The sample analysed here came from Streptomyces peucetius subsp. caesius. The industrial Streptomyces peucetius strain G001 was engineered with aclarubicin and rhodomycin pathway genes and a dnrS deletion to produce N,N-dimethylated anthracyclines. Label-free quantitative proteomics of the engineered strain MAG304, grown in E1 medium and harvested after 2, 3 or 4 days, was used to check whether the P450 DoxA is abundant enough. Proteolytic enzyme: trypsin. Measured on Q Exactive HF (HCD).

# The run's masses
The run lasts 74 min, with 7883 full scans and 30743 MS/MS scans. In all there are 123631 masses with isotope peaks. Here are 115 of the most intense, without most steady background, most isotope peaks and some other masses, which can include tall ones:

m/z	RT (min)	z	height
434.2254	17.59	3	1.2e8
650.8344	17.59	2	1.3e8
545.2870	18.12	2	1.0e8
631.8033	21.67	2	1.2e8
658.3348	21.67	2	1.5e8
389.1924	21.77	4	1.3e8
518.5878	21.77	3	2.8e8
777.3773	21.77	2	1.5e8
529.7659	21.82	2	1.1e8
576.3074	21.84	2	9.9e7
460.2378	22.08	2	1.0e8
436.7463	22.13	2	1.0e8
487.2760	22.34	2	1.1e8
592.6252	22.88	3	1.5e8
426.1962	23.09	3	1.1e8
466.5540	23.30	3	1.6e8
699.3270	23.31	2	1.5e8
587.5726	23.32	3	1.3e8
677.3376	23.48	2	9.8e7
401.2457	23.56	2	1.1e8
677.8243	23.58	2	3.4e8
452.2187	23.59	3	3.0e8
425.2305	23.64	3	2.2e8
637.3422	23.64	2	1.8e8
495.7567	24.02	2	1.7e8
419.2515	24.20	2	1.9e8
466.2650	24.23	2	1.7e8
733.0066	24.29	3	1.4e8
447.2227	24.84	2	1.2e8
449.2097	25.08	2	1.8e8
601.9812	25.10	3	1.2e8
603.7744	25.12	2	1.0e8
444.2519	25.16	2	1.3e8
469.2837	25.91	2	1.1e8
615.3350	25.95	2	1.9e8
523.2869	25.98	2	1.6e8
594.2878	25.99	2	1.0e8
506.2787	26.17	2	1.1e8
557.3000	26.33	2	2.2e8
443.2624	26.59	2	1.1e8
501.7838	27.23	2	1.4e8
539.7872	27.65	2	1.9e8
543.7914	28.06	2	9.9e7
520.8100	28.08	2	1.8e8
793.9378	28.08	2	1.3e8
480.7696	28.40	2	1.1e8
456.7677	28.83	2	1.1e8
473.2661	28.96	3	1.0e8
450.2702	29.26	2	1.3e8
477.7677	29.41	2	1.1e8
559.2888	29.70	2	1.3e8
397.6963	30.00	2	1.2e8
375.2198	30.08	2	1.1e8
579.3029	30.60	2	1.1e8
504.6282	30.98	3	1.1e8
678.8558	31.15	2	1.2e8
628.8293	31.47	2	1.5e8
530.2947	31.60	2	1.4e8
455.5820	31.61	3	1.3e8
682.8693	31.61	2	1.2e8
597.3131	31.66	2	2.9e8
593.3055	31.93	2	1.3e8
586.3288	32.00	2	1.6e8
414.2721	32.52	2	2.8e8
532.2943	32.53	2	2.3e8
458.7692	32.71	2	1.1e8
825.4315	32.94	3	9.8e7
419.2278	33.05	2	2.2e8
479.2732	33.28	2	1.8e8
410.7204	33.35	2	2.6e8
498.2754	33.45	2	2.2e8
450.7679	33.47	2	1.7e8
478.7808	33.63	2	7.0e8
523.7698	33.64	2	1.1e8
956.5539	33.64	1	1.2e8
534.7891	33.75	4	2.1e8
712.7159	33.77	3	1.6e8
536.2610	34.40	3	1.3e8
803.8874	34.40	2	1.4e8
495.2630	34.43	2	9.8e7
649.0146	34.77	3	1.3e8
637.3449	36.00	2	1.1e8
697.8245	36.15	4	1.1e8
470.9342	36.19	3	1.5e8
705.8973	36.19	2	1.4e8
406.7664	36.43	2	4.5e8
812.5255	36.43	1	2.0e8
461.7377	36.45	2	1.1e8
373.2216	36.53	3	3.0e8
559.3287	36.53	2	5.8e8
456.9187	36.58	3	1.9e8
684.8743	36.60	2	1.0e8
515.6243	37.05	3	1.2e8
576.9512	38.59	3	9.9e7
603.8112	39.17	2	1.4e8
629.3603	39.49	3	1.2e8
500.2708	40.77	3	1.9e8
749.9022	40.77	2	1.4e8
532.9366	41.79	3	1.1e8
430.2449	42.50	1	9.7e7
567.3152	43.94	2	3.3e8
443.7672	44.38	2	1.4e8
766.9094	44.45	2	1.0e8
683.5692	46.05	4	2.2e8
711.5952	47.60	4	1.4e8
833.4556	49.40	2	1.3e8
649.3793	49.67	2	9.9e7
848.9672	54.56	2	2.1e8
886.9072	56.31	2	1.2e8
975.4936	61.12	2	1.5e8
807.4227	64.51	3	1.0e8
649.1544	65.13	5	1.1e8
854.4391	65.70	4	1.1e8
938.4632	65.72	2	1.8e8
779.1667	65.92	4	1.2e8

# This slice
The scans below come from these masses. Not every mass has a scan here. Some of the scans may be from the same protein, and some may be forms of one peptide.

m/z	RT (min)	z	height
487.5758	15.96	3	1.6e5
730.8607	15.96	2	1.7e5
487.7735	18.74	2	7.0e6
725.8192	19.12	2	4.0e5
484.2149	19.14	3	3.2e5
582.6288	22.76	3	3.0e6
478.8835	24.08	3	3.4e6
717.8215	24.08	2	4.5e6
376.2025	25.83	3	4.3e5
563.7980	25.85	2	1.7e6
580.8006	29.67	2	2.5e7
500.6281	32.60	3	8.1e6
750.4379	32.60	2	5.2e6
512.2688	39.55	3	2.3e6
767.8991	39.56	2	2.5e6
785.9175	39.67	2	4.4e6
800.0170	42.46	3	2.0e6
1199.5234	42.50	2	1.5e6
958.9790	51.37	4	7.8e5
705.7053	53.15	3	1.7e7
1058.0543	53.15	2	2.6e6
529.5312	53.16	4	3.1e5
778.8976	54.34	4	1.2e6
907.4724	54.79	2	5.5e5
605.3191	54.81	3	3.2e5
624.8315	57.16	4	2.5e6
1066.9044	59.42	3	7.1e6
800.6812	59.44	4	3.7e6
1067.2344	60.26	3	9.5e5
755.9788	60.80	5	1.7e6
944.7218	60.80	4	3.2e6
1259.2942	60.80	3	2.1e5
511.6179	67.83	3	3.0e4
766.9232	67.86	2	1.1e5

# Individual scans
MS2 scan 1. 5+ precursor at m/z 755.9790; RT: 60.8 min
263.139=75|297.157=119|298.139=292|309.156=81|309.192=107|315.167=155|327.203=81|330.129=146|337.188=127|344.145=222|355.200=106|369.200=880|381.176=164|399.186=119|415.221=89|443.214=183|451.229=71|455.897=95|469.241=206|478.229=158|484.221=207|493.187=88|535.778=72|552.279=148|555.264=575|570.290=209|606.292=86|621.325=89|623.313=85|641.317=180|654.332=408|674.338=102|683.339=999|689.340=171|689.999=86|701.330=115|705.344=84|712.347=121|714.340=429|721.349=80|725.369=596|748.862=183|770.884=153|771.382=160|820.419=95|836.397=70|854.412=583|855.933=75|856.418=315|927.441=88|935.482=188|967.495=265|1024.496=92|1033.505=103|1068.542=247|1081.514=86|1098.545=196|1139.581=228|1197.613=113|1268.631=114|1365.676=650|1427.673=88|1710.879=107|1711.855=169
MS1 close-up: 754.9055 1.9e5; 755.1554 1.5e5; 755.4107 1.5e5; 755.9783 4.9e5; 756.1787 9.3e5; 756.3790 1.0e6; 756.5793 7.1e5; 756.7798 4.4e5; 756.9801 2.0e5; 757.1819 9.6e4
Top candidate: DKAYKDTLYVDDLVAPGTVNTMPEATLEAVADHGR - almost certain
Fragment assignments: y(3)+ +HGR 369.20, y(4)+ +D 484.22, y(5)+ +A 555.26, y(6)+ +V 654.33, y(7)+ +A 725.37, y(8)+ +E 854.41, y(9)+ +L 967.50, y(10)+ +T 1068.54, y(11)+ +A 1139.58, y(11)++ 570.29, y(12)+ +E 1268.63, y(13)+ +P 1365.68, y(13)++ 683.34, y(13)+++ 455.90, y(14)++ +M 748.86, y(16)++ +NT 856.42, y(20)++ 1033.51, y(20)+++ 689.34, b(3)+ +DKA 315.17, b(4)+ +Y 478.23, b(6)+ +KD 721.35, b(8)+ +TL 935.48, b(9)+ +Y 1098.55, b(10)+ +V 1197.61, b(12)+ +DD 1427.67, b(12)++ 714.34, b(13)++ +L 770.88, b(14)++ +V 820.42, b(15)+ +A 1710.88, b(15)++ 855.93, y(8)-H2O+ 836.40, y(13)-H2O++ 674.34, b(3)-H2O+ 297.16, b(3)-NH3+ 298.14, b(9)-NH3+ 1081.51, int YV 263.14, int VDD 330.13, int DDL 344.15, int PGTV 355.20, int PEAT 399.19, int EATL 415.22, int VDDL 443.21, int PGTVN 469.24, int PEATLE 641.32, b(13)++ isotope 771.38

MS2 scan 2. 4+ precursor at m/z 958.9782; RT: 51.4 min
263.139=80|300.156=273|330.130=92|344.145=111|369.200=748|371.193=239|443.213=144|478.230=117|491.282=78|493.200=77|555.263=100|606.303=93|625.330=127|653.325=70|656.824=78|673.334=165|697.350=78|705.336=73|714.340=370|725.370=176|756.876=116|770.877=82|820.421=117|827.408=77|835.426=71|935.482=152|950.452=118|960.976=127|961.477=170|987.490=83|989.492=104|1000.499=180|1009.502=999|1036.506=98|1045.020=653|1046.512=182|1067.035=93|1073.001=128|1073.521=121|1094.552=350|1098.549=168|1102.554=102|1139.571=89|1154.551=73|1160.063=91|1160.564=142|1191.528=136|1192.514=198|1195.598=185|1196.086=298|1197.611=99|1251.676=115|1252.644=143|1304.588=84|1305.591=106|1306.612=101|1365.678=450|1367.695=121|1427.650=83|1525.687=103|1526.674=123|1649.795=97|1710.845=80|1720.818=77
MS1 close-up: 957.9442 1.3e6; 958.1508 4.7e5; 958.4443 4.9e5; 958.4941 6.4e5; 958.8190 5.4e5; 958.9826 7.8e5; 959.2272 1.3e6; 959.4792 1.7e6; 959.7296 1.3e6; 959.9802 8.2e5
Top candidate: no peptide assigned

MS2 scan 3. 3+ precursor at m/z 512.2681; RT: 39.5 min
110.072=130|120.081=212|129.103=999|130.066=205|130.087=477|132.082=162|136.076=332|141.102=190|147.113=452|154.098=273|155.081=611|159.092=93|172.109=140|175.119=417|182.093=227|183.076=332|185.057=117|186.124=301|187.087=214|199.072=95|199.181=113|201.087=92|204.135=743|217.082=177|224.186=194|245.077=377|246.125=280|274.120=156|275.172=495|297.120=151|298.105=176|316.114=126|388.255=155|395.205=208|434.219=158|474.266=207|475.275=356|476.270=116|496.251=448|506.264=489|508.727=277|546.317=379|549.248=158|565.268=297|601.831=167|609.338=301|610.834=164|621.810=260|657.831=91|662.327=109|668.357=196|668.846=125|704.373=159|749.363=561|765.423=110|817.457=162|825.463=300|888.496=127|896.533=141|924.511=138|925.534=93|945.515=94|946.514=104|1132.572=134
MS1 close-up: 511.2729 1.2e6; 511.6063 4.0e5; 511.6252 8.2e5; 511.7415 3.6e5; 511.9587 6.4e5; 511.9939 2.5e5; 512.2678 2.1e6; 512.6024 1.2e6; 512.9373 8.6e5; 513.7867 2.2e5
Top candidate: QADEAAYRELLAGK - almost certain
Fragment assignments: y(1)+ +K 147.11, y(2)+ +G 204.14, y(3)+ +A 275.17, y(4)+ +L 388.26, y(8)++ 475.28, y(10)++ +AA 546.32, y(11)++ +E 610.83, y(12)++ +D 668.36, y(1)-H2O+ 129.10, y(1)-NH3+ 130.09, y(2)-H2O+ 186.12, y(11)-H2O++ 601.83, b(2)-H2O+ 182.09, b(2)-NH3+ 183.08, b(3)-H2O+ 297.12, b(3)-NH3+ 298.11, b(9)-H2O++ 508.73, b(10)-H2O++ 565.27, b(11)-H2O++ 621.81, b(12)-NH3++ 657.83, a(2)+ 172.11, precursor-H2O+++ 506.26, int EA 201.09, int DE-CO 217.08, int DE 245.08, int ADE 316.11, immonium Y 136.08
Further peaks fit a co-eluting peptide: INRLEAAGVITGYR (3+, m/z 511.62): y(1)+ 175.12, y(3)+ 395.21, y(4)+ 496.25, y(5)+ 609.34, y(7)+ 765.42, b(8)+ 825.46

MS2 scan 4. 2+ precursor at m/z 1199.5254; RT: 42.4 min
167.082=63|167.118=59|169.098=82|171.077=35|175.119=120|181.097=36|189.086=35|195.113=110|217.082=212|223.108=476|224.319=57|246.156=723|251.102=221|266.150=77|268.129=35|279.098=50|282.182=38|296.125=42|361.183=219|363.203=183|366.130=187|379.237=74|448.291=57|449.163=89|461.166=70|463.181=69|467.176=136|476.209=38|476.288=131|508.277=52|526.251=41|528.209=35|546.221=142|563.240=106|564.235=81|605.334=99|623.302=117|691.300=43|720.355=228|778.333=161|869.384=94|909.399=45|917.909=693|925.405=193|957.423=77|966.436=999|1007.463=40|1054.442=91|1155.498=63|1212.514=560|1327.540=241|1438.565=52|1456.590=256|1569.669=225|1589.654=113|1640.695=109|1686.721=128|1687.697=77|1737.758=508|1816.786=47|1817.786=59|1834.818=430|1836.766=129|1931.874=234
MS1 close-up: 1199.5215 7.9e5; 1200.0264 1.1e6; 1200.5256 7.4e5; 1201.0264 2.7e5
Top candidate: SYDTPPPALEDGTEFSQSDDAR - almost certain
Fragment assignments: y(1)+ +R 175.12, y(2)+ +A 246.16, y(3)+ +D 361.18, y(4)+ +D 476.21, y(5)+ +S 563.24, y(6)+ +Q 691.30, y(7)+ +S 778.33, y(8)+ +F 925.41, y(9)+ +E 1054.44, y(10)+ +T 1155.50, y(11)+ +G 1212.51, y(12)+ +D 1327.54, y(13)+ +E 1456.59, y(14)+ +L 1569.67, y(15)+ +A 1640.70, y(16)+ +P 1737.76, y(16)++ 869.38, y(17)+ +P 1834.82, y(17)++ 917.91, y(18)+ +P 1931.87, y(18)++ 966.44, b(2)+ +SY 251.10, b(3)+ +D 366.13, b(4)+ +T 467.18, b(5)+ +P 564.24, y(13)-H2O+ 1438.57, y(17)-H2O+ 1816.79, y(17)-NH3++ 909.40, y(18)-H2O++ 957.42, b(4)-H2O+ 449.16, b(5)-H2O+ 546.22, b(17)-H2O+ 1817.79, a(2)+ 223.11, int PP-CO 167.12, int PA 169.10, int DT-CO 189.09, int PP 195.11, int DT 217.08, int PPA 266.15, int YD 279.10, int PAL 282.18, int PPPA 363.20, int PPAL 379.24, int PPPAL 476.29, int PPALE 508.28, int PALED 526.25, int PPPALE 605.33, int PPALED 623.30

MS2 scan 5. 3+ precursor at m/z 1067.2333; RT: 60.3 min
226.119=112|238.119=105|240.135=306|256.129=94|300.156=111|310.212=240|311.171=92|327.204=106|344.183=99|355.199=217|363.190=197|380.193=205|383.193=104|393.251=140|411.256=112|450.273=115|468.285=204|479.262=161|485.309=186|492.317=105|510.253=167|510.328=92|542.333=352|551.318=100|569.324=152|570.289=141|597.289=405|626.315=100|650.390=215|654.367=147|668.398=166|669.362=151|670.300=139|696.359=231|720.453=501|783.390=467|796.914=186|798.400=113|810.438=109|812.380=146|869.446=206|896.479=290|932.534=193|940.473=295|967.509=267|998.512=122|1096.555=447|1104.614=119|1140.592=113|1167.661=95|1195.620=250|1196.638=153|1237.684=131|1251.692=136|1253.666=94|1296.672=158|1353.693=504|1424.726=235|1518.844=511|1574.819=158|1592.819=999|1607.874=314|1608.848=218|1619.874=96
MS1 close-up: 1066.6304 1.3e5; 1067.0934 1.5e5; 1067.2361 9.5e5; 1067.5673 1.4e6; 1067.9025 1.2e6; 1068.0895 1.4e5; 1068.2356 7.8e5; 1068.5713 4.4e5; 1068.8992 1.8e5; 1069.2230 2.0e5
Top candidate: GTPVITVKPN[Deamidated]SAAVEAAPAAGTVEALSVSFSEK - about even
Fragment assignments: y(3)+ +SEK 363.19, y(4)+ +F 510.25, y(5)+ +S 597.29, y(6)+ +V 696.36, y(7)+ +S 783.39, y(8)+ +L 896.48, y(9)+ +A 967.51, y(10)+ +E 1096.56, y(11)+ +V 1195.62, y(12)+ +T 1296.67, y(13)+ +G 1353.69, y(14)+ +A 1424.73, y(16)+ +PA 1592.82, y(16)++ 796.91, b(3)+ +GTP 256.13, b(4)+ +V 355.20, b(5)+ +I 468.29, b(6)+ +T 569.32, b(7)+ +V 668.40, b(13)+ 1237.68, b(17)+ 1607.87, y(7)-H2O++ 383.19, y(16)-H2O+ 1574.82, b(3)-H2O+ 238.12, b(5)-H2O+ 450.27, b(6)-H2O+ 551.32, b(7)-H2O+ 650.39, a(4)+ 327.20, int AAP 240.14, int AVE 300.16, int PVI 310.21, int AAPA 311.17, int PVITV 510.33

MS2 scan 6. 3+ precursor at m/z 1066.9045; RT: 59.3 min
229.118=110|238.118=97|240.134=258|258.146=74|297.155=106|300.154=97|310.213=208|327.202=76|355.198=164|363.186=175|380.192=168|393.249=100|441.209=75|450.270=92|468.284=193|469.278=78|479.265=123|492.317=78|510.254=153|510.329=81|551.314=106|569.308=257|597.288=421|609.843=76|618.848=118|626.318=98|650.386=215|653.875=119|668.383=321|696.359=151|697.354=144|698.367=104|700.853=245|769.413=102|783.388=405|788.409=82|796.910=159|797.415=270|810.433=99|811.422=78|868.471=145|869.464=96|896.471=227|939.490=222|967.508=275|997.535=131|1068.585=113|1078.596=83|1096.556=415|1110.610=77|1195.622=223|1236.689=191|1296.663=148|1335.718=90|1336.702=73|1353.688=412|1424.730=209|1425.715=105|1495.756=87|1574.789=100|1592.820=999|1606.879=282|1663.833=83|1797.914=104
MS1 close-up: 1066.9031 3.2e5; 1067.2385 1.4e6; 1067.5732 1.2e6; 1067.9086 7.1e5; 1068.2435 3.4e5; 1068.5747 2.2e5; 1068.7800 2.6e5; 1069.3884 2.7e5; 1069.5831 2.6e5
Top candidate: GTPVITVKPNSAAVEAAPAAGTVEALSVSFSEK - almost certain
Fragment assignments: y(3)+ +SEK 363.19, y(4)+ +F 510.25, y(5)+ +S 597.29, y(6)+ +V 696.36, y(7)+ +S 783.39, y(8)+ +L 896.47, y(9)+ +A 967.51, y(10)+ +E 1096.56, y(11)+ +V 1195.62, y(12)+ +T 1296.66, y(13)+ +G 1353.69, y(14)+ +A 1424.73, y(15)+ +A 1495.76, y(16)+ +P 1592.82, y(16)++ 796.91, y(17)+ +A 1663.83, b(4)+ 355.20, b(5)+ +I 468.28, b(13)+ 1236.69, b(13)++ 618.85, b(14)++ +V 668.38, b(17)+ +EAA 1606.88, y(2)-H2O+ 258.15, y(16)-H2O+ 1574.79, y(16)-NH3++ 788.41, b(3)-H2O+ 238.12, b(5)-H2O+ 450.27, b(6)-H2O+ 551.31, b(7)-H2O+ 650.39, b(13)-H2O++ 609.84, b(29)-NH3++ 1336.70, a(4)+ 327.20, int VE 229.12, int AAP 240.13, int PAAG 297.16, int AVE 300.15, int PVI 310.21, int PNSAA 441.21, int PVITV 510.33, y(16)++ isotope 797.42

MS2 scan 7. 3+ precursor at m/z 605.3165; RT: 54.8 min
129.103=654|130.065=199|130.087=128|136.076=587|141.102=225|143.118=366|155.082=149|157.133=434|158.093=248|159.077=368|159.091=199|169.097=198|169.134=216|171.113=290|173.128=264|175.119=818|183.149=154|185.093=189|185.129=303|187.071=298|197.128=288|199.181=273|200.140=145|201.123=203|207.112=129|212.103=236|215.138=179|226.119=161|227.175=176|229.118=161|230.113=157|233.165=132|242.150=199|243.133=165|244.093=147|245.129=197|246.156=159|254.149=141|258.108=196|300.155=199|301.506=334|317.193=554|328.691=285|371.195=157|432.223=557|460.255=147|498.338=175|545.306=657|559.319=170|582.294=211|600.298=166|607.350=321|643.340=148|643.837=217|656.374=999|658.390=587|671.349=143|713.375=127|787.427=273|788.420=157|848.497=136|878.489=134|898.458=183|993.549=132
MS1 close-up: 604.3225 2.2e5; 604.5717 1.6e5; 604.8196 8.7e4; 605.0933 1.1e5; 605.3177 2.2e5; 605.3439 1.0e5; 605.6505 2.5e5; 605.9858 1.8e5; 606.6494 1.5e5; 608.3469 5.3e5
Top candidate: TGAAGELLADQELLDAAR - almost certain
Fragment assignments: y(1)+ +R 175.12, y(2)+ +A 246.16, y(3)+ +A 317.19, y(4)+ +D 432.22, y(5)+ +L 545.31, y(6)+ +L 658.39, y(7)+ +E 787.43, b(2)+ +TG 159.08, b(3)+ +A 230.11, b(7)+ 600.30, b(8)+ +L 713.38, y(1)-NH3+ 158.09, y(8)-NH3+ 898.46, b(3)-H2O+ 212.10, b(7)-H2O+ 582.29, int AGE 258.11, int GEL 300.16, int QEL 371.20

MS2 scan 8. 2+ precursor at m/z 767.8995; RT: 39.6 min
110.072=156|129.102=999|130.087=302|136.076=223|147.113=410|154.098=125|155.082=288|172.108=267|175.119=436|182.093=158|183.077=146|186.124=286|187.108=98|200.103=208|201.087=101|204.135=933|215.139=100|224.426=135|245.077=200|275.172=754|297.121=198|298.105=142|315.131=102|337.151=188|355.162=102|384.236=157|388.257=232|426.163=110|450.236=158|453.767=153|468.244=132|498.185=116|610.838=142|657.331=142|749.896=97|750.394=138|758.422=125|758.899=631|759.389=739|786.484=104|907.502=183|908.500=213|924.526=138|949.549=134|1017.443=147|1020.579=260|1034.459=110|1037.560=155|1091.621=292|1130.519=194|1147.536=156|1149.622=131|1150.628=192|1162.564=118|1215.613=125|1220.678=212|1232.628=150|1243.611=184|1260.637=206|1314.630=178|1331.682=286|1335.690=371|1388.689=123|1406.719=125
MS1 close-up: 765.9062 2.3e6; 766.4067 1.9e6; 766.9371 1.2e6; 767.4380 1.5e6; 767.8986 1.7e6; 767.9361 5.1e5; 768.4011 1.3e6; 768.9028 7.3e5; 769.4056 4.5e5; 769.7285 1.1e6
The same neutral mass as scan 3, in a different charge state and at about the same time. Shared peaks include scan 3's y(1)+, y(2)+, y(3)+, y(4)+ and y(11)++.
Top candidate: QADEAAYRELLAGK - almost certain
Fragment assignments: y(1)+ +K 147.11, y(2)+ +G 204.14, y(3)+ +A 275.17, y(4)+ +L 388.26, y(7)+ +REL 786.48, y(8)+ +Y 949.55, y(9)+ +A 1020.58, y(10)+ +A 1091.62, y(11)+ +E 1220.68, y(11)++ 610.84, y(12)+ +D 1335.69, y(13)+ +A 1406.72, b(2)+ +QA 200.10, b(3)+ +D 315.13, b(9)+ 1034.46, b(10)+ +L 1147.54, b(11)+ +L 1260.64, b(13)+ +AG 1388.69, y(1)-H2O+ 129.10, y(1)-NH3+ 130.09, y(2)-H2O+ 186.12, y(2)-NH3+ 187.11, b(2)-H2O+ 182.09, b(2)-NH3+ 183.08, b(3)-H2O+ 297.12, b(3)-NH3+ 298.11, b(4)-H2O+ 426.16, b(5)-NH3+ 498.19, b(10)-NH3+ 1130.52, b(11)-NH3+ 1243.61, b(12)-NH3+ 1314.63, b(12)-H2O++ 657.33, a(2)+ 172.11, a(11)+ 1232.63, precursor-H2O++ 758.90, precursor-NH3++ 759.39, int EA 201.09, int DE 245.08, immonium Y 136.08
Further peaks fit a co-eluting peptide: INRLEAAGVITGYR (2+, m/z 766.94): y(1)+ 175.12, b(3)+ 384.24, y(9)+ 907.50, b(9)+ 924.53, y(11)+ 1149.62

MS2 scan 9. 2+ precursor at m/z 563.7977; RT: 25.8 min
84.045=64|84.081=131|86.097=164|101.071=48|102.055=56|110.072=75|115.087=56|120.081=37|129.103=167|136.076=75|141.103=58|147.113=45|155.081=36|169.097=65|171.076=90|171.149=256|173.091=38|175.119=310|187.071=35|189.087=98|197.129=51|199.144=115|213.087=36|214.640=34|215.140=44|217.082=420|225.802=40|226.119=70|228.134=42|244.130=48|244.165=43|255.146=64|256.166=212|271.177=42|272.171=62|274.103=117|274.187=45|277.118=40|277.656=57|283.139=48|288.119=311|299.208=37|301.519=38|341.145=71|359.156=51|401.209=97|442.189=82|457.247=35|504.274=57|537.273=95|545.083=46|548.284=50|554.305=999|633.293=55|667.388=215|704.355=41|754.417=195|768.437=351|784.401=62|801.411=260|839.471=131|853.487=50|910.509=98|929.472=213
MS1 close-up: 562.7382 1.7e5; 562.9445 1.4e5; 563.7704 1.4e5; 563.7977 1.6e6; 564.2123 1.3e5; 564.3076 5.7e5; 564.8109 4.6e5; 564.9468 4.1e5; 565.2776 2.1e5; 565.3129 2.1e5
Top candidate: TDAATLPGQPR - almost certain
Fragment assignments: y(1)+ +R 175.12, y(2)+ +P 272.17, y(4)+ +GQ 457.25, y(5)+ +P 554.31, y(5)++ 277.66, y(6)+ +L 667.39, y(7)+ +T 768.44, y(8)+ +A 839.47, y(9)+ +A 910.51, b(2)+ +TD 217.08, b(3)+ +A 288.12, b(4)+ +A 359.16, y(2)-NH3+ 255.15, y(5)-NH3+ 537.27, b(4)-H2O+ 341.15, b(5)-H2O+ 442.19, a(2)+ 189.09, int PG 155.08, int AT 173.09, int DA 187.07, int TL-H2O 197.13, int TL 215.14, int QP 226.12, int AAT 244.13, int PGQ 283.14, immonium Q-NH3 84.05, immonium L/I 86.10, immonium Q 101.07
Further peaks fit a co-eluting peptide: VVGAPAETEVR (2+, m/z 564.31): b(2)+ 199.14, b(3)+ 256.17, y(2)+ 274.19, y(4)+ 504.27, y(6)+ 704.36, y(7)+ 801.41, y(9)+ 929.47

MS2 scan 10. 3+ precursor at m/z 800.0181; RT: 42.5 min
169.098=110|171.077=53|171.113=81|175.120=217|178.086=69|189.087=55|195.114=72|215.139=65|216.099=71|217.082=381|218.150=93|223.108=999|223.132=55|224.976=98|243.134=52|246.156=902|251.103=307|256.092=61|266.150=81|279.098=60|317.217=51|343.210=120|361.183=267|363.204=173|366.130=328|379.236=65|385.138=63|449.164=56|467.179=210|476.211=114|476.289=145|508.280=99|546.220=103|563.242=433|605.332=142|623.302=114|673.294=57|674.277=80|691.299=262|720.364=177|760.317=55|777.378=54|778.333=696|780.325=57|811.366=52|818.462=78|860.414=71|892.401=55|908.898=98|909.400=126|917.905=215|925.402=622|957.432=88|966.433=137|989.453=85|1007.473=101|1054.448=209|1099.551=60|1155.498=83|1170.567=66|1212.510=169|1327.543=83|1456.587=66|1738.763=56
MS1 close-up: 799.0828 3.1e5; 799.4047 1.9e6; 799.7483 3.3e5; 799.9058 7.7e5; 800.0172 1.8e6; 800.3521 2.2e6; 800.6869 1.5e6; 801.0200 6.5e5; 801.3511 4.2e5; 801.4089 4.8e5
The same neutral mass as scan 4, at another charge and at about the same time. The peaks in common include scan 4's y(8)+, y(9)+, y(10)+, y(11)+, y(12)+, y(13)+, y(17)++ and y(18)++.
Top candidate: SYDTPPPALEDGTEFSQSDDAR - almost certain
Fragment assignments: y(1)+ +R 175.12, y(2)+ +A 246.16, y(3)+ +D 361.18, y(4)+ +D 476.21, y(5)+ +S 563.24, y(6)+ +Q 691.30, y(7)+ +S 778.33, y(8)+ +F 925.40, y(9)+ +E 1054.45, y(10)+ +T 1155.50, y(11)+ +G 1212.51, y(12)+ +D 1327.54, y(13)+ +E 1456.59, y(17)++ 917.91, y(18)++ +P 966.43, b(2)+ +SY 251.10, b(3)+ +D 366.13, b(4)+ +T 467.18, y(6)-H2O+ 673.29, y(6)-NH3+ 674.28, y(7)-H2O+ 760.32, y(17)-H2O++ 908.90, y(17)-NH3++ 909.40, y(18)-H2O++ 957.43, b(4)-H2O+ 449.16, b(5)-H2O+ 546.22, b(8)-H2O+ 811.37, a(2)+ 223.11, int PA 169.10, int DT-CO 189.09, int PP 195.11, int LE-CO 215.14, int SQ 216.10, int DT 217.08, int LE 243.13, int PPA 266.15, int YD 279.10, int PPPA 363.20, int PPAL 379.24, int PPPAL 476.29, int PPALE 508.28, int PPPALE 605.33, int PPALED 623.30

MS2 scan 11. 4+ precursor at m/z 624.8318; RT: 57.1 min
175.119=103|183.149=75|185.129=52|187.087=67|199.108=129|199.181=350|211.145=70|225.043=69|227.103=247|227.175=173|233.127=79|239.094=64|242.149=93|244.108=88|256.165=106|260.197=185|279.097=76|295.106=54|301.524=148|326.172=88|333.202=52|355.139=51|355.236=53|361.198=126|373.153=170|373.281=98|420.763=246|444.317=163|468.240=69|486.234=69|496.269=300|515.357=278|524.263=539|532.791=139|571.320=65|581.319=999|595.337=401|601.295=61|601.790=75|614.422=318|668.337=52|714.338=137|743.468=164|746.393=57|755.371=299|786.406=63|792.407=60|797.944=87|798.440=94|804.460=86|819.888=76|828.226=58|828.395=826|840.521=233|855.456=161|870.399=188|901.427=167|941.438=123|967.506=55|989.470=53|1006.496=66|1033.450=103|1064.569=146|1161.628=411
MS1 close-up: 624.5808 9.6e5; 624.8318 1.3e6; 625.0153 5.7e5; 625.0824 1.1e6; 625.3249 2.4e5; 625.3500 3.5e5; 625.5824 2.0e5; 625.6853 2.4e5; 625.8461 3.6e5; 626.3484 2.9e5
Top candidate: RGFYVYDSGRPELDPEVAALLK isolated at M+1 - almost certain
Fragment assignments: y(2)+ +LK 260.20, y(3)+ +L 373.28, y(4)+ +A 444.32, y(5)+ +A 515.36, y(6)+ +V 614.42, y(7)+ +E 743.47, y(8)+ +P 840.52, y(8)++ 420.76, y(15)++ 797.94, y(16)++ +D 855.46, b(3)+ +RGF 361.20, b(4)+ +Y 524.26, b(7)+ +VYD 901.43, b(10)++ +SGR 601.30, b(12)++ +PE 714.34, b(14)++ +LD 828.40, b(16)++ +PE 941.44, b(14)-NH3++ 819.89, a(3)+ 333.20, a(4)+ 496.27, int VAA 242.15, int AAL 256.17, int LDP 326.17, int VAAL 355.24, y(15)++ isotope 798.44

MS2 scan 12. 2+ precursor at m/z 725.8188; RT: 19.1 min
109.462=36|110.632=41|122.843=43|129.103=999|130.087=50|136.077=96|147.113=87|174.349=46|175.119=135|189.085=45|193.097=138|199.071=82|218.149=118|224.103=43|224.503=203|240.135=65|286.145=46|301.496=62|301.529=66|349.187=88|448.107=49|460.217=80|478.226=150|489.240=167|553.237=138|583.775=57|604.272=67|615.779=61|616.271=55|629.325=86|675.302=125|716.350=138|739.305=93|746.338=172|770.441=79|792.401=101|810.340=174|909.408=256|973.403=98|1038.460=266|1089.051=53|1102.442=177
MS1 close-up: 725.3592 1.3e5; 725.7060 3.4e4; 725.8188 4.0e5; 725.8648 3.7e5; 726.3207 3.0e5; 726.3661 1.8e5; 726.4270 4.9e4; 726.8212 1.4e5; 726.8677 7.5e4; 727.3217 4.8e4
Top candidate: GYKEYAADGM[Oxidation]SSR - almost certain
Fragment assignments: y(1)+ +R 175.12, y(5)+ 553.24, y(7)+ +AD 739.31, y(8)+ +A 810.34, y(9)+ +Y 973.40, y(11)++ +KE 615.78, b(3)+ +GYK 349.19, b(4)+ +E 478.23, b(10)+ 1102.44, y(5)-CH4SO+ 489.24, y(6)-CH4SO+ 604.27, y(7)-CH4SO+ 675.30, y(8)-CH4SO+ 746.34, y(9)-CH4SO+ 909.41, y(11)-CH4SO++ 583.78, b(4)-H2O+ 460.22, a(2)+ 193.10, immonium Y 136.08

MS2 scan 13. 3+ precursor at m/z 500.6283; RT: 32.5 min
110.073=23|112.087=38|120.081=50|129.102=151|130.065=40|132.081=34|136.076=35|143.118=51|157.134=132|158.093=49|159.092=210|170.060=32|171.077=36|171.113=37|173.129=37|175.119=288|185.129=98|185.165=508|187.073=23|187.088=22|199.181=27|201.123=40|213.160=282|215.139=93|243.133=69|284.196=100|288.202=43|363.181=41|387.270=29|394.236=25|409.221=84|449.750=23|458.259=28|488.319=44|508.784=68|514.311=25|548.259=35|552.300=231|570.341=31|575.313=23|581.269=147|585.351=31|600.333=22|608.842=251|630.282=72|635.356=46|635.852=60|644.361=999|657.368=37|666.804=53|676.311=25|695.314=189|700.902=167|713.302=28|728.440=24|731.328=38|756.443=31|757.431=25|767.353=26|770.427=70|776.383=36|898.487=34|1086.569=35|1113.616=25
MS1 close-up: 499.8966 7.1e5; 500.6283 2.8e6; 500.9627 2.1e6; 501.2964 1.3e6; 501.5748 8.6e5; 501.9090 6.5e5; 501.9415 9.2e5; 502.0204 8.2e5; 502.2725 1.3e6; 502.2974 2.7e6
Top candidate: VLALSTQGQASLRR - almost certain
Fragment assignments: y(1)+ +R 175.12, y(8)++ 458.26, y(9)++ +T 508.78, y(10)++ +S 552.30, y(11)++ +L 608.84, y(12)++ +A 644.36, y(13)++ +L 700.90, b(2)+ +VL 213.16, b(3)+ +A 284.20, y(1)-NH3+ 158.09, y(4)-NH3+ 514.31, y(8)-NH3++ 449.75, y(10)-NH3+ 1086.57, y(11)-NH3++ 600.33, y(12)-H2O++ 635.36, y(12)-NH3++ 635.85, a(2)+ 185.17, int LA-CO 157.13, int LS-CO 173.13, int LA 185.13, int LS 201.12, immonium R-NH3 112.09

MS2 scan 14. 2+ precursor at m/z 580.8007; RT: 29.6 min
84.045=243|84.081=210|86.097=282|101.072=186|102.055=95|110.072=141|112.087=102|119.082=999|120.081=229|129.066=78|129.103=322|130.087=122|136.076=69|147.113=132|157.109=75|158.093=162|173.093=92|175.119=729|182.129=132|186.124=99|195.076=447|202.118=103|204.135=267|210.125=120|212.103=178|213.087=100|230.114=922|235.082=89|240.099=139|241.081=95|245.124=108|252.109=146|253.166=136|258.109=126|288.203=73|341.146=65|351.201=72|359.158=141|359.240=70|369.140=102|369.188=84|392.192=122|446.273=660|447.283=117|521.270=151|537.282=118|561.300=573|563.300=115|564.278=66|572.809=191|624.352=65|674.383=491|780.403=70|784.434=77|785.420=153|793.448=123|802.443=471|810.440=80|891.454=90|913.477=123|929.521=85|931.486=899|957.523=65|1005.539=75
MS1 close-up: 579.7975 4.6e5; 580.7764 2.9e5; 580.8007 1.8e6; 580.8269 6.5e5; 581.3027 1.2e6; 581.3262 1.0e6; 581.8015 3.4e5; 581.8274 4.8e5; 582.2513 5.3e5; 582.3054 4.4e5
Top candidate: [Carbamidomethyl]-TAEQLDSALR - less likely
Fragment assignments: y(1)+ +R 175.12, y(2)+ +L 288.20, y(3)+ +A 359.24, y(4)+ +S 446.27, y(5)+ +D 561.30, y(6)+ +L 674.38, y(7)+ +Q 802.44, y(8)+ +E 931.49, b(2)+ +[Carbamidomethyl]-TA 230.11, b(3)+ +E 359.16, y(1)-H2O+ 157.11, y(1)-NH3+ 158.09, y(7)-H2O+ 784.43, y(7)-NH3+ 785.42, y(8)-H2O+ 913.48, b(2)-H2O+ 212.10, b(3)-H2O+ 341.15, a(2)+ 202.12, int EQ-H2O 240.10, int EQ 258.11, immonium E-H2O 84.05, immonium L/I 86.10, immonium Q 101.07, immonium E 102.06, immonium R-NH3 112.09

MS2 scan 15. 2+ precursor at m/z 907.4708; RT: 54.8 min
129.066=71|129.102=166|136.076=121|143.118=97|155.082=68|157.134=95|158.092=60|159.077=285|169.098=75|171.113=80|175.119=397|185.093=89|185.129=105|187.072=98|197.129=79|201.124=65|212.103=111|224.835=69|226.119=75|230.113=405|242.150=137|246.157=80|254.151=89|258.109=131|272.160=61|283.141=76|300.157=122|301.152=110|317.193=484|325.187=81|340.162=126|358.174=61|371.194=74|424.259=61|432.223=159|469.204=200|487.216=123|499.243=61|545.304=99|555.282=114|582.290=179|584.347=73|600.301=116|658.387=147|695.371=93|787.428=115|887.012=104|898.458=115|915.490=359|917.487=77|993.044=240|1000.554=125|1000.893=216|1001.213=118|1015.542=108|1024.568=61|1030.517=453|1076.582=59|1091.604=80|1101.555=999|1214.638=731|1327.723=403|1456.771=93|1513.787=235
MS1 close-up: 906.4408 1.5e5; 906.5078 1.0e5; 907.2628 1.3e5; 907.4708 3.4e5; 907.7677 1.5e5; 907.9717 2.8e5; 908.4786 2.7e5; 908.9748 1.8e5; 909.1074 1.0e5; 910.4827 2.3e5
Same neutral mass as scan 7, in a different charge state and at about the same time. Recurring here: scan 7's b(7)+, y(1)+, y(2)+, y(3)+, y(4)+, y(5)+, y(6)+ and y(7)+.
Top candidate: TGAAGELLADQELLDAAR - almost certain
Fragment assignments: y(1)+ +R 175.12, y(2)+ +A 246.16, y(3)+ +A 317.19, y(4)+ +D 432.22, y(5)+ +L 545.30, y(6)+ +L 658.39, y(7)+ +E 787.43, y(8)+ +Q 915.49, y(9)+ +D 1030.52, y(10)+ +A 1101.56, y(11)+ +L 1214.64, y(12)+ +L 1327.72, y(13)+ +E 1456.77, y(14)+ +G 1513.79, b(2)+ +TG 159.08, b(3)+ +A 230.11, b(4)+ +A 301.15, b(5)+ +G 358.17, b(6)+ +E 487.22, b(7)+ +L 600.30, y(1)-NH3+ 158.09, b(3)-H2O+ 212.10, b(4)-H2O+ 283.14, b(5)-H2O+ 340.16, b(6)-H2O+ 469.20, b(7)-H2O+ 582.29, b(8)-H2O+ 695.37, precursor-H2O++ 898.46, int GA 129.07, int LA-CO 157.13, int LA 185.13, int GE 187.07, int QE 258.11, int GEL 300.16, int QEL 371.19

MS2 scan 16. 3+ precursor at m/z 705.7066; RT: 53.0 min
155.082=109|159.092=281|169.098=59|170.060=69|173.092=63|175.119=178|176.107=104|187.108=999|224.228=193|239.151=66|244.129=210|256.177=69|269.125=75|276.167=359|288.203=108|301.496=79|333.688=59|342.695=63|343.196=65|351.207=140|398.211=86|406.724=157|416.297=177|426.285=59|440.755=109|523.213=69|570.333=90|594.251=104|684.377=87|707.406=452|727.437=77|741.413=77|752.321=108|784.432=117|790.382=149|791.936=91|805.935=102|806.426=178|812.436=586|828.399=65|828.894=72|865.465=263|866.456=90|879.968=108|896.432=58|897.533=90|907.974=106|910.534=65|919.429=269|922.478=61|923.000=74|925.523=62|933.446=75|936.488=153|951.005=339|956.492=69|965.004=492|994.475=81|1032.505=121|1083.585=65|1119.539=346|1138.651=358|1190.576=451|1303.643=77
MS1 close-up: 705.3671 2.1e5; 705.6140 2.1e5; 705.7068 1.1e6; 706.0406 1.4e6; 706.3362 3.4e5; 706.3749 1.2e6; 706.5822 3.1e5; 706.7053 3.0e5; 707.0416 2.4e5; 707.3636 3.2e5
Top candidate: VRGLGSNQIASLEREFGGGPA - almost certain
Fragment assignments: y(2)+ +PA 187.11, y(3)+ +G 244.13, y(8)+ 790.38, y(9)+ +E 919.43, y(10)+ +L 1032.51, y(11)+ +S 1119.54, y(12)+ +A 1190.58, y(13)+ +I 1303.64, b(2)+ +VR 256.18, b(4)+ +GL 426.29, b(6)+ +GS 570.33, b(7)+ +N 684.38, b(7)++ 342.70, b(8)+ +Q 812.44, b(8)++ 406.72, b(9)+ +I 925.52, b(11)+ +AS 1083.59, b(14)++ +LER 741.41, b(15)++ +E 805.94, b(17)++ +FG 907.97, b(18)++ +G 936.49, b(19)++ +G 965.00, y(2)-H2O+ 169.10, b(2)-NH3+ 239.15, b(7)-H2O++ 333.69, b(8)-NH3++ 398.21, b(19)-NH3++ 956.49, int GP 155.08, int GGGP 269.13

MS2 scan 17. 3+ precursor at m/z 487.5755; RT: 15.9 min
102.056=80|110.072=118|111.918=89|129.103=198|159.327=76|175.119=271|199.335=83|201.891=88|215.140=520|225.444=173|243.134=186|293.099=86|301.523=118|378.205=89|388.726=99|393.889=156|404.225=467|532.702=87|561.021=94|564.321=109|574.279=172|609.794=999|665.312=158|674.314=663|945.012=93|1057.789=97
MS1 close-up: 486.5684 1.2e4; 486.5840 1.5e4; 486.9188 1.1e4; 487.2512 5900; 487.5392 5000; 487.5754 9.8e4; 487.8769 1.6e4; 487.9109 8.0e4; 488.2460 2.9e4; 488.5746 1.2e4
Top candidate: LEANRTQEDGATR - highly likely
Fragment assignments: y(1)+ +R 175.12, y(4)+ +GAT 404.23, y(10)++ 574.28, y(11)++ +A 609.79, y(12)++ +E 674.31, b(2)+ +LE 243.13, y(12)-H2O++ 665.31, a(2)+ 215.14, immonium E 102.06

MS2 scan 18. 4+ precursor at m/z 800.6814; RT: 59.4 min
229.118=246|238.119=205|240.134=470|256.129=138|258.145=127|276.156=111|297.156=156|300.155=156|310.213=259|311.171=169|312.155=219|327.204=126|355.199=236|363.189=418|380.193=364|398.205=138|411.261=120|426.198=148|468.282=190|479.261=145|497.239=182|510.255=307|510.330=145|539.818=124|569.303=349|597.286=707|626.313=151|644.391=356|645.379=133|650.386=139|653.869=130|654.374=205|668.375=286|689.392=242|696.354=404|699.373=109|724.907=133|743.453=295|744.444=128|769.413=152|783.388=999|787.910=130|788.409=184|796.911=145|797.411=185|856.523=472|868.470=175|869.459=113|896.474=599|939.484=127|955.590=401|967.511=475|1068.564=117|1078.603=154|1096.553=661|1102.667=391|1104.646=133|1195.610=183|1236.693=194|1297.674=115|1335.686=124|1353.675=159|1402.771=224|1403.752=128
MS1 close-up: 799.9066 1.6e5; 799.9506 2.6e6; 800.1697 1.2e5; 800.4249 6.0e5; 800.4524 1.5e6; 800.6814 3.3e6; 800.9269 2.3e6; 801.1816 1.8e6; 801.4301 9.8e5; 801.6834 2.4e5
Top candidate: GTPVITVKPNSAAVEAAPAAGTVEALSVSFSEK isolated at M+1 - almost certain
Fragment assignments: y(2)+ +EK 276.16, y(3)+ +S 363.19, y(4)+ +F 510.26, y(5)+ +S 597.29, y(6)+ +V 696.35, y(7)+ +S 783.39, y(8)+ +L 896.47, y(9)+ +A 967.51, y(10)+ +E 1096.55, y(11)+ +V 1195.61, y(13)+ +GT 1353.68, y(16)++ +PAA 796.91, b(3)+ +GTP 256.13, b(4)+ +V 355.20, b(5)+ +I 468.28, b(13)+ 1236.69, b(14)++ +V 668.38, y(2)-H2O+ 258.15, y(13)-H2O+ 1335.69, y(16)-H2O++ 787.91, y(16)-NH3++ 788.41, b(3)-H2O+ 238.12, b(7)-H2O+ 650.39, a(4)+ 327.20, int VE 229.12, int AAP 240.13, int PAAG 297.16, int AVE 300.16, int PVI 310.21, int AAPA 311.17, int PAAGT 398.21, int TPVI 411.26, int PVITV 510.33, y(16)++ isotope 797.41

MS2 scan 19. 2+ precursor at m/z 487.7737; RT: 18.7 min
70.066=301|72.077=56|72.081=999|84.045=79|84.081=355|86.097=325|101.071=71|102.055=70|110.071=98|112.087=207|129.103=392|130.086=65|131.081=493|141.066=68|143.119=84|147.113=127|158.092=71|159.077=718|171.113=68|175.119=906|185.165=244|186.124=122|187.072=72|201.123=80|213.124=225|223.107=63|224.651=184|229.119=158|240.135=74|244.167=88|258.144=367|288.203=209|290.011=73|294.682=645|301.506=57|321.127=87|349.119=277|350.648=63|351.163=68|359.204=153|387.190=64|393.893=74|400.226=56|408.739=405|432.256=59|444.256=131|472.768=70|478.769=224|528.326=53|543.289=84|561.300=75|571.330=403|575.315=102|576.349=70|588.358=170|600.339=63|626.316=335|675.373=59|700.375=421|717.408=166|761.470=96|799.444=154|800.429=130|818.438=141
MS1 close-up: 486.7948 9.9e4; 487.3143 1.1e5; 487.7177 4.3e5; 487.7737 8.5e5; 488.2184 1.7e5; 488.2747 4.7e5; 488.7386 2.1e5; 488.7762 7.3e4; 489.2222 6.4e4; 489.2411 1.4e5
Top candidate: SAVEGSLRR - more likely than not
Fragment assignments: y(1)+ +R 175.12, y(5)+ 588.36, y(5)++ 294.68, y(6)+ +E 717.41, y(6)++ 359.20, y(7)++ +V 408.74, y(8)++ +A 444.26, b(2)+ +SA 159.08, b(3)+ +V 258.14, b(4)+ +E 387.19, b(8)+ 800.43, y(1)-NH3+ 158.09, y(5)-NH3+ 571.33, y(6)-NH3+ 700.38, y(7)-NH3+ 799.44, y(7)-NH3++ 400.23, b(2)-H2O+ 141.07, b(3)-H2O+ 240.14, b(7)-H2O+ 626.32, a(2)+ 131.08, precursor-H2O++ 478.77, int AV-CO 143.12, int AV 171.11, int EG 187.07, int SL 201.12, int VE 229.12, immonium V 72.08, immonium E-H2O 84.05, immonium L/I 86.10, immonium E 102.06, immonium R-NH3 112.09

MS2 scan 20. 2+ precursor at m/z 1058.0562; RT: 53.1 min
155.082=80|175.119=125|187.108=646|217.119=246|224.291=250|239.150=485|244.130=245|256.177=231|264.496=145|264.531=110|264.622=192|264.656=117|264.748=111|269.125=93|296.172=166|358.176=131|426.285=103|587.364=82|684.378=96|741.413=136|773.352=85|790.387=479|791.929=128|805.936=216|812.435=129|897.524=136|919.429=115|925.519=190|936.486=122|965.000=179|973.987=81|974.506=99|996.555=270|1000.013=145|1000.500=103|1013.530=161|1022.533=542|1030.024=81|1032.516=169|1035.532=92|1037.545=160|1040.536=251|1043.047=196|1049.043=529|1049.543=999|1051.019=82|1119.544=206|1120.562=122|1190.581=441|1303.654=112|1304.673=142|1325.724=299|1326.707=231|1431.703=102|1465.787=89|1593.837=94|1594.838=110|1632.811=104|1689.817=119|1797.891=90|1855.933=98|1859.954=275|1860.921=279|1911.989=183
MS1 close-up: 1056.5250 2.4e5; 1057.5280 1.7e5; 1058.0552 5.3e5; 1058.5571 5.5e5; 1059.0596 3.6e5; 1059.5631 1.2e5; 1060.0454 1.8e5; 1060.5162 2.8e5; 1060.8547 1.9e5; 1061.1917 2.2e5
The same neutral mass as scan 16, at another charge and at about the same time. Recurring here: that scan's y(2)+, y(3)+, y(8)+, y(9)+, y(10)+, y(11)+, y(12)+ and y(13)+.
Top candidate: VRGLGSNQIASLEREFGGGPA - almost certain
Fragment assignments: y(2)+ +PA 187.11, y(3)+ +G 244.13, y(5)+ +GG 358.18, y(8)+ +REF 790.39, y(9)+ +E 919.43, y(10)+ +L 1032.52, y(11)+ +S 1119.54, y(12)+ +A 1190.58, y(13)+ +I 1303.65, y(14)+ +Q 1431.70, y(16)+ +SN 1632.81, y(17)+ +G 1689.82, y(19)+ +GL 1859.95, b(2)+ +VR 256.18, b(4)+ +GL 426.29, b(7)+ +GSN 684.38, b(8)+ +Q 812.44, b(9)+ +I 925.52, b(10)+ +A 996.56, b(13)+ +SLE 1325.72, b(14)++ +R 741.41, b(15)++ +E 805.94, b(18)++ +FGG 936.49, b(19)++ +G 965.00, b(20)++ +P 1013.53, y(8)-NH3+ 773.35, y(20)-NH3++ 1000.01, b(2)-NH3+ 239.15, b(3)-NH3+ 296.17, b(15)-NH3+ 1593.84, b(17)-NH3+ 1797.89, b(19)-NH3+ 1911.99, a(9)+ 897.52, precursor-H2O++ 1049.04, precursor-NH3++ 1049.54, int GP 155.08, int GGGP 269.13, b(15)-NH3+ isotope 1594.84

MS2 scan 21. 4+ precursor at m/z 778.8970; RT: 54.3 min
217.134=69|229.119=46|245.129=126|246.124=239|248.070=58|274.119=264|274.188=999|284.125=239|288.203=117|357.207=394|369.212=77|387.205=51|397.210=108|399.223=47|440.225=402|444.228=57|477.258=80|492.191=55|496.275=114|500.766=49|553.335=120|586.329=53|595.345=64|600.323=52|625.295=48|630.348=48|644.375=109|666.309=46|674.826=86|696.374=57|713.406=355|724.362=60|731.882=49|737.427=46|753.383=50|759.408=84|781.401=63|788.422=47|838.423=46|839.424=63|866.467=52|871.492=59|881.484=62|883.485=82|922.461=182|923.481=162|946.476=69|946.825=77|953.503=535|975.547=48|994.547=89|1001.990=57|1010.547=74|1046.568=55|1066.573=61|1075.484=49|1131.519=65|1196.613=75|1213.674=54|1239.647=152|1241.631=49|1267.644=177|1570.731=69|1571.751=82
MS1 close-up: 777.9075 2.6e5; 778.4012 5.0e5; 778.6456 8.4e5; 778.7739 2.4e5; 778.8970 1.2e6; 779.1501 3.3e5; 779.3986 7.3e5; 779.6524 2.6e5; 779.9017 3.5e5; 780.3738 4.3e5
Top candidate: SWLGRPALEEGAPADLVVYEEDPRADVR isolated at M+2 - almost certain
Fragment assignments: y(2)+ +VR 274.19, y(6)+ 713.41, y(6)++ 357.21, y(10)++ 625.30, y(11)++ +V 674.83, y(12)++ +V 724.36, y(14)++ +DL 838.42, y(16)++ +PA 922.46, b(2)+ +SW 274.12, b(3)+ +L 387.21, b(4)+ +G 444.23, b(5)+ +R 600.32, b(8)+ +PAL 881.48, b(9)+ +E 1010.55, b(11)+ +EG 1196.61, b(12)+ +A 1267.64, b(26)+++ 946.48, y(6)-NH3+ 696.37, y(11)-NH3++ 666.31, a(2)+ 246.12, a(12)+ 1239.65, int DL 229.12, int PAD 284.13, int PADL 397.21, int ADLV 399.22, int DPRA 440.23, int PADLV 496.28, int PADLVV 595.35

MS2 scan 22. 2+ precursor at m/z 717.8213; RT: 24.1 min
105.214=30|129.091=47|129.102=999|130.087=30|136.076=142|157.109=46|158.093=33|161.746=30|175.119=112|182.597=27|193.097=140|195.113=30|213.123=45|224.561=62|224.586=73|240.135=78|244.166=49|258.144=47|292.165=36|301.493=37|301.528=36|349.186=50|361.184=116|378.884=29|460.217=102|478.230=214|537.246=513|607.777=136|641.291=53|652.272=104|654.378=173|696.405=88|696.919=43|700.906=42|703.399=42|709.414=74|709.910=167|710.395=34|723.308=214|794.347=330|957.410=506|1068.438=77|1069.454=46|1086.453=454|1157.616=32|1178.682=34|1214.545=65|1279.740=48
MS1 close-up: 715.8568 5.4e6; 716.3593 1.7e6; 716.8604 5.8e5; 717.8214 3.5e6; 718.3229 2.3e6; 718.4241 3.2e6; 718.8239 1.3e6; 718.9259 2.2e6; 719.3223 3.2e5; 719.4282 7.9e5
Compared with scan 12, this peptide measures about 16.00 Da lighter. The peaks in common include scan 12's b(3)+, b(4)+ and y(1)+. Moved by the same mass: scan 12's b(10)+ to 1086.45, y(5)+ to 537.25, y(7)+ to 723.31, y(8)+ to 794.35, y(9)+ to 957.41.
Top candidate: GYKEYAADGMSSR - almost certain
Fragment assignments: y(1)+ +R 175.12, y(5)+ 537.25, y(6)+ +D 652.27, y(7)+ +A 723.31, y(8)+ +A 794.35, y(9)+ +Y 957.41, y(11)+ +KE 1214.55, y(11)++ 607.78, b(3)+ +GYK 349.19, b(4)+ +E 478.23, b(5)+ +Y 641.29, b(10)+ 1086.45, y(1)-H2O+ 157.11, y(1)-NH3+ 158.09, b(4)-H2O+ 460.22, b(10)-H2O+ 1068.44, a(2)+ 193.10, int KE-H2O 240.14, int KE 258.14, int YK 292.17, immonium Y 136.08

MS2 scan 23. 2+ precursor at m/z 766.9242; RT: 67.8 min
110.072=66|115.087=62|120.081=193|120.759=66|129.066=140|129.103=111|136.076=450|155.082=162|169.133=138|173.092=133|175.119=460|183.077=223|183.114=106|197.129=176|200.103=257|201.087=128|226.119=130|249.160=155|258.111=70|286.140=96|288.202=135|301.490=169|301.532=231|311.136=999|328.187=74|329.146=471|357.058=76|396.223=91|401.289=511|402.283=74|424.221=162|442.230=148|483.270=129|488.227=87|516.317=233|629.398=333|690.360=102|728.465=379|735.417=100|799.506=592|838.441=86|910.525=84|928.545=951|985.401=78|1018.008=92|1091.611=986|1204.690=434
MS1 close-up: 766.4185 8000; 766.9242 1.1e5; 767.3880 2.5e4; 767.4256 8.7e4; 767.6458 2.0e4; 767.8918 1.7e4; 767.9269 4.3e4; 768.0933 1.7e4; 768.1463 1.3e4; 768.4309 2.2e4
Top candidate: EAQLYEAVLDLLR - almost certain
Fragment assignments: y(1)+ +R 175.12, y(2)+ +L 288.20, y(3)+ +L 401.29, y(4)+ +D 516.32, y(5)+ +L 629.40, y(6)+ +V 728.47, y(7)+ +A 799.51, y(8)+ +E 928.55, y(9)+ +Y 1091.61, y(10)+ +L 1204.69, b(2)+ +EA 201.09, b(3)+ +Q 329.15, b(4)+ +L 442.23, y(8)-H2O+ 910.53, b(2)-H2O+ 183.08, b(3)-H2O+ 311.14, b(4)-H2O+ 424.22, a(2)+ 173.09, int AQ 200.10, int VLD 328.19, immonium Y 136.08

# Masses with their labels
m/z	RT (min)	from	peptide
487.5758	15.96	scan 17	LEANRTQEDGATR
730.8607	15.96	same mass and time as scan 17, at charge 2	LEANRTQEDGATR
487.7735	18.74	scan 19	SAVEGSLRR (uncertain)
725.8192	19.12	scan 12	GYKEYAADGM[Oxidation]SSR
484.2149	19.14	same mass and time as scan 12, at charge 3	GYKEYAADGM[Oxidation]SSR
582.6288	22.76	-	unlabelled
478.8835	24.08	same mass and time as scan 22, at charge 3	GYKEYAADGMSSR
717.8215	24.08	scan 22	GYKEYAADGMSSR
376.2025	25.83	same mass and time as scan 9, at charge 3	TDAATLPGQPR
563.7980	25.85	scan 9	TDAATLPGQPR
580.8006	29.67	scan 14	[Carbamidomethyl]-TAEQLDSALR (only a guess)
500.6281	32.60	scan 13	VLALSTQGQASLRR
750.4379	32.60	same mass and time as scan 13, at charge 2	VLALSTQGQASLRR
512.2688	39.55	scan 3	QADEAAYRELLAGK
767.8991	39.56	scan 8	QADEAAYRELLAGK
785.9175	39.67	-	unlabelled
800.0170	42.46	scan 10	SYDTPPPALEDGTEFSQSDDAR
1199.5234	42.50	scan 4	SYDTPPPALEDGTEFSQSDDAR
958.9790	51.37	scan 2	unlabelled
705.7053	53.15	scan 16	VRGLGSNQIASLEREFGGGPA
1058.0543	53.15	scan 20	VRGLGSNQIASLEREFGGGPA
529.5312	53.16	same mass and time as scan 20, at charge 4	VRGLGSNQIASLEREFGGGPA
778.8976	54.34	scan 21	SWLGRPALEEGAPADLVVYEEDPRADVR isolated at M+2
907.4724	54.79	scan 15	TGAAGELLADQELLDAAR
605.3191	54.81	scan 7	TGAAGELLADQELLDAAR
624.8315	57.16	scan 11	RGFYVYDSGRPELDPEVAALLK isolated at M+1
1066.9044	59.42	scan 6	GTPVITVKPNSAAVEAAPAAGTVEALSVSFSEK
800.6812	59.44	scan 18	GTPVITVKPNSAAVEAAPAAGTVEALSVSFSEK isolated at M+1
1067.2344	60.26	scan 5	GTPVITVKPN[Deamidated]SAAVEAAPAAGTVEALSVSFSEK (only a guess)
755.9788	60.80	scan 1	DKAYKDTLYVDDLVAPGTVNTMPEATLEAVADHGR
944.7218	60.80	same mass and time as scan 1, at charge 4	DKAYKDTLYVDDLVAPGTVNTMPEATLEAVADHGR
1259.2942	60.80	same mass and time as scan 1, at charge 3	DKAYKDTLYVDDLVAPGTVNTMPEATLEAVADHGR
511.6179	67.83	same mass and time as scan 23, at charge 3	EAQLYEAVLDLLR
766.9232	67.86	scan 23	EAQLYEAVLDLLR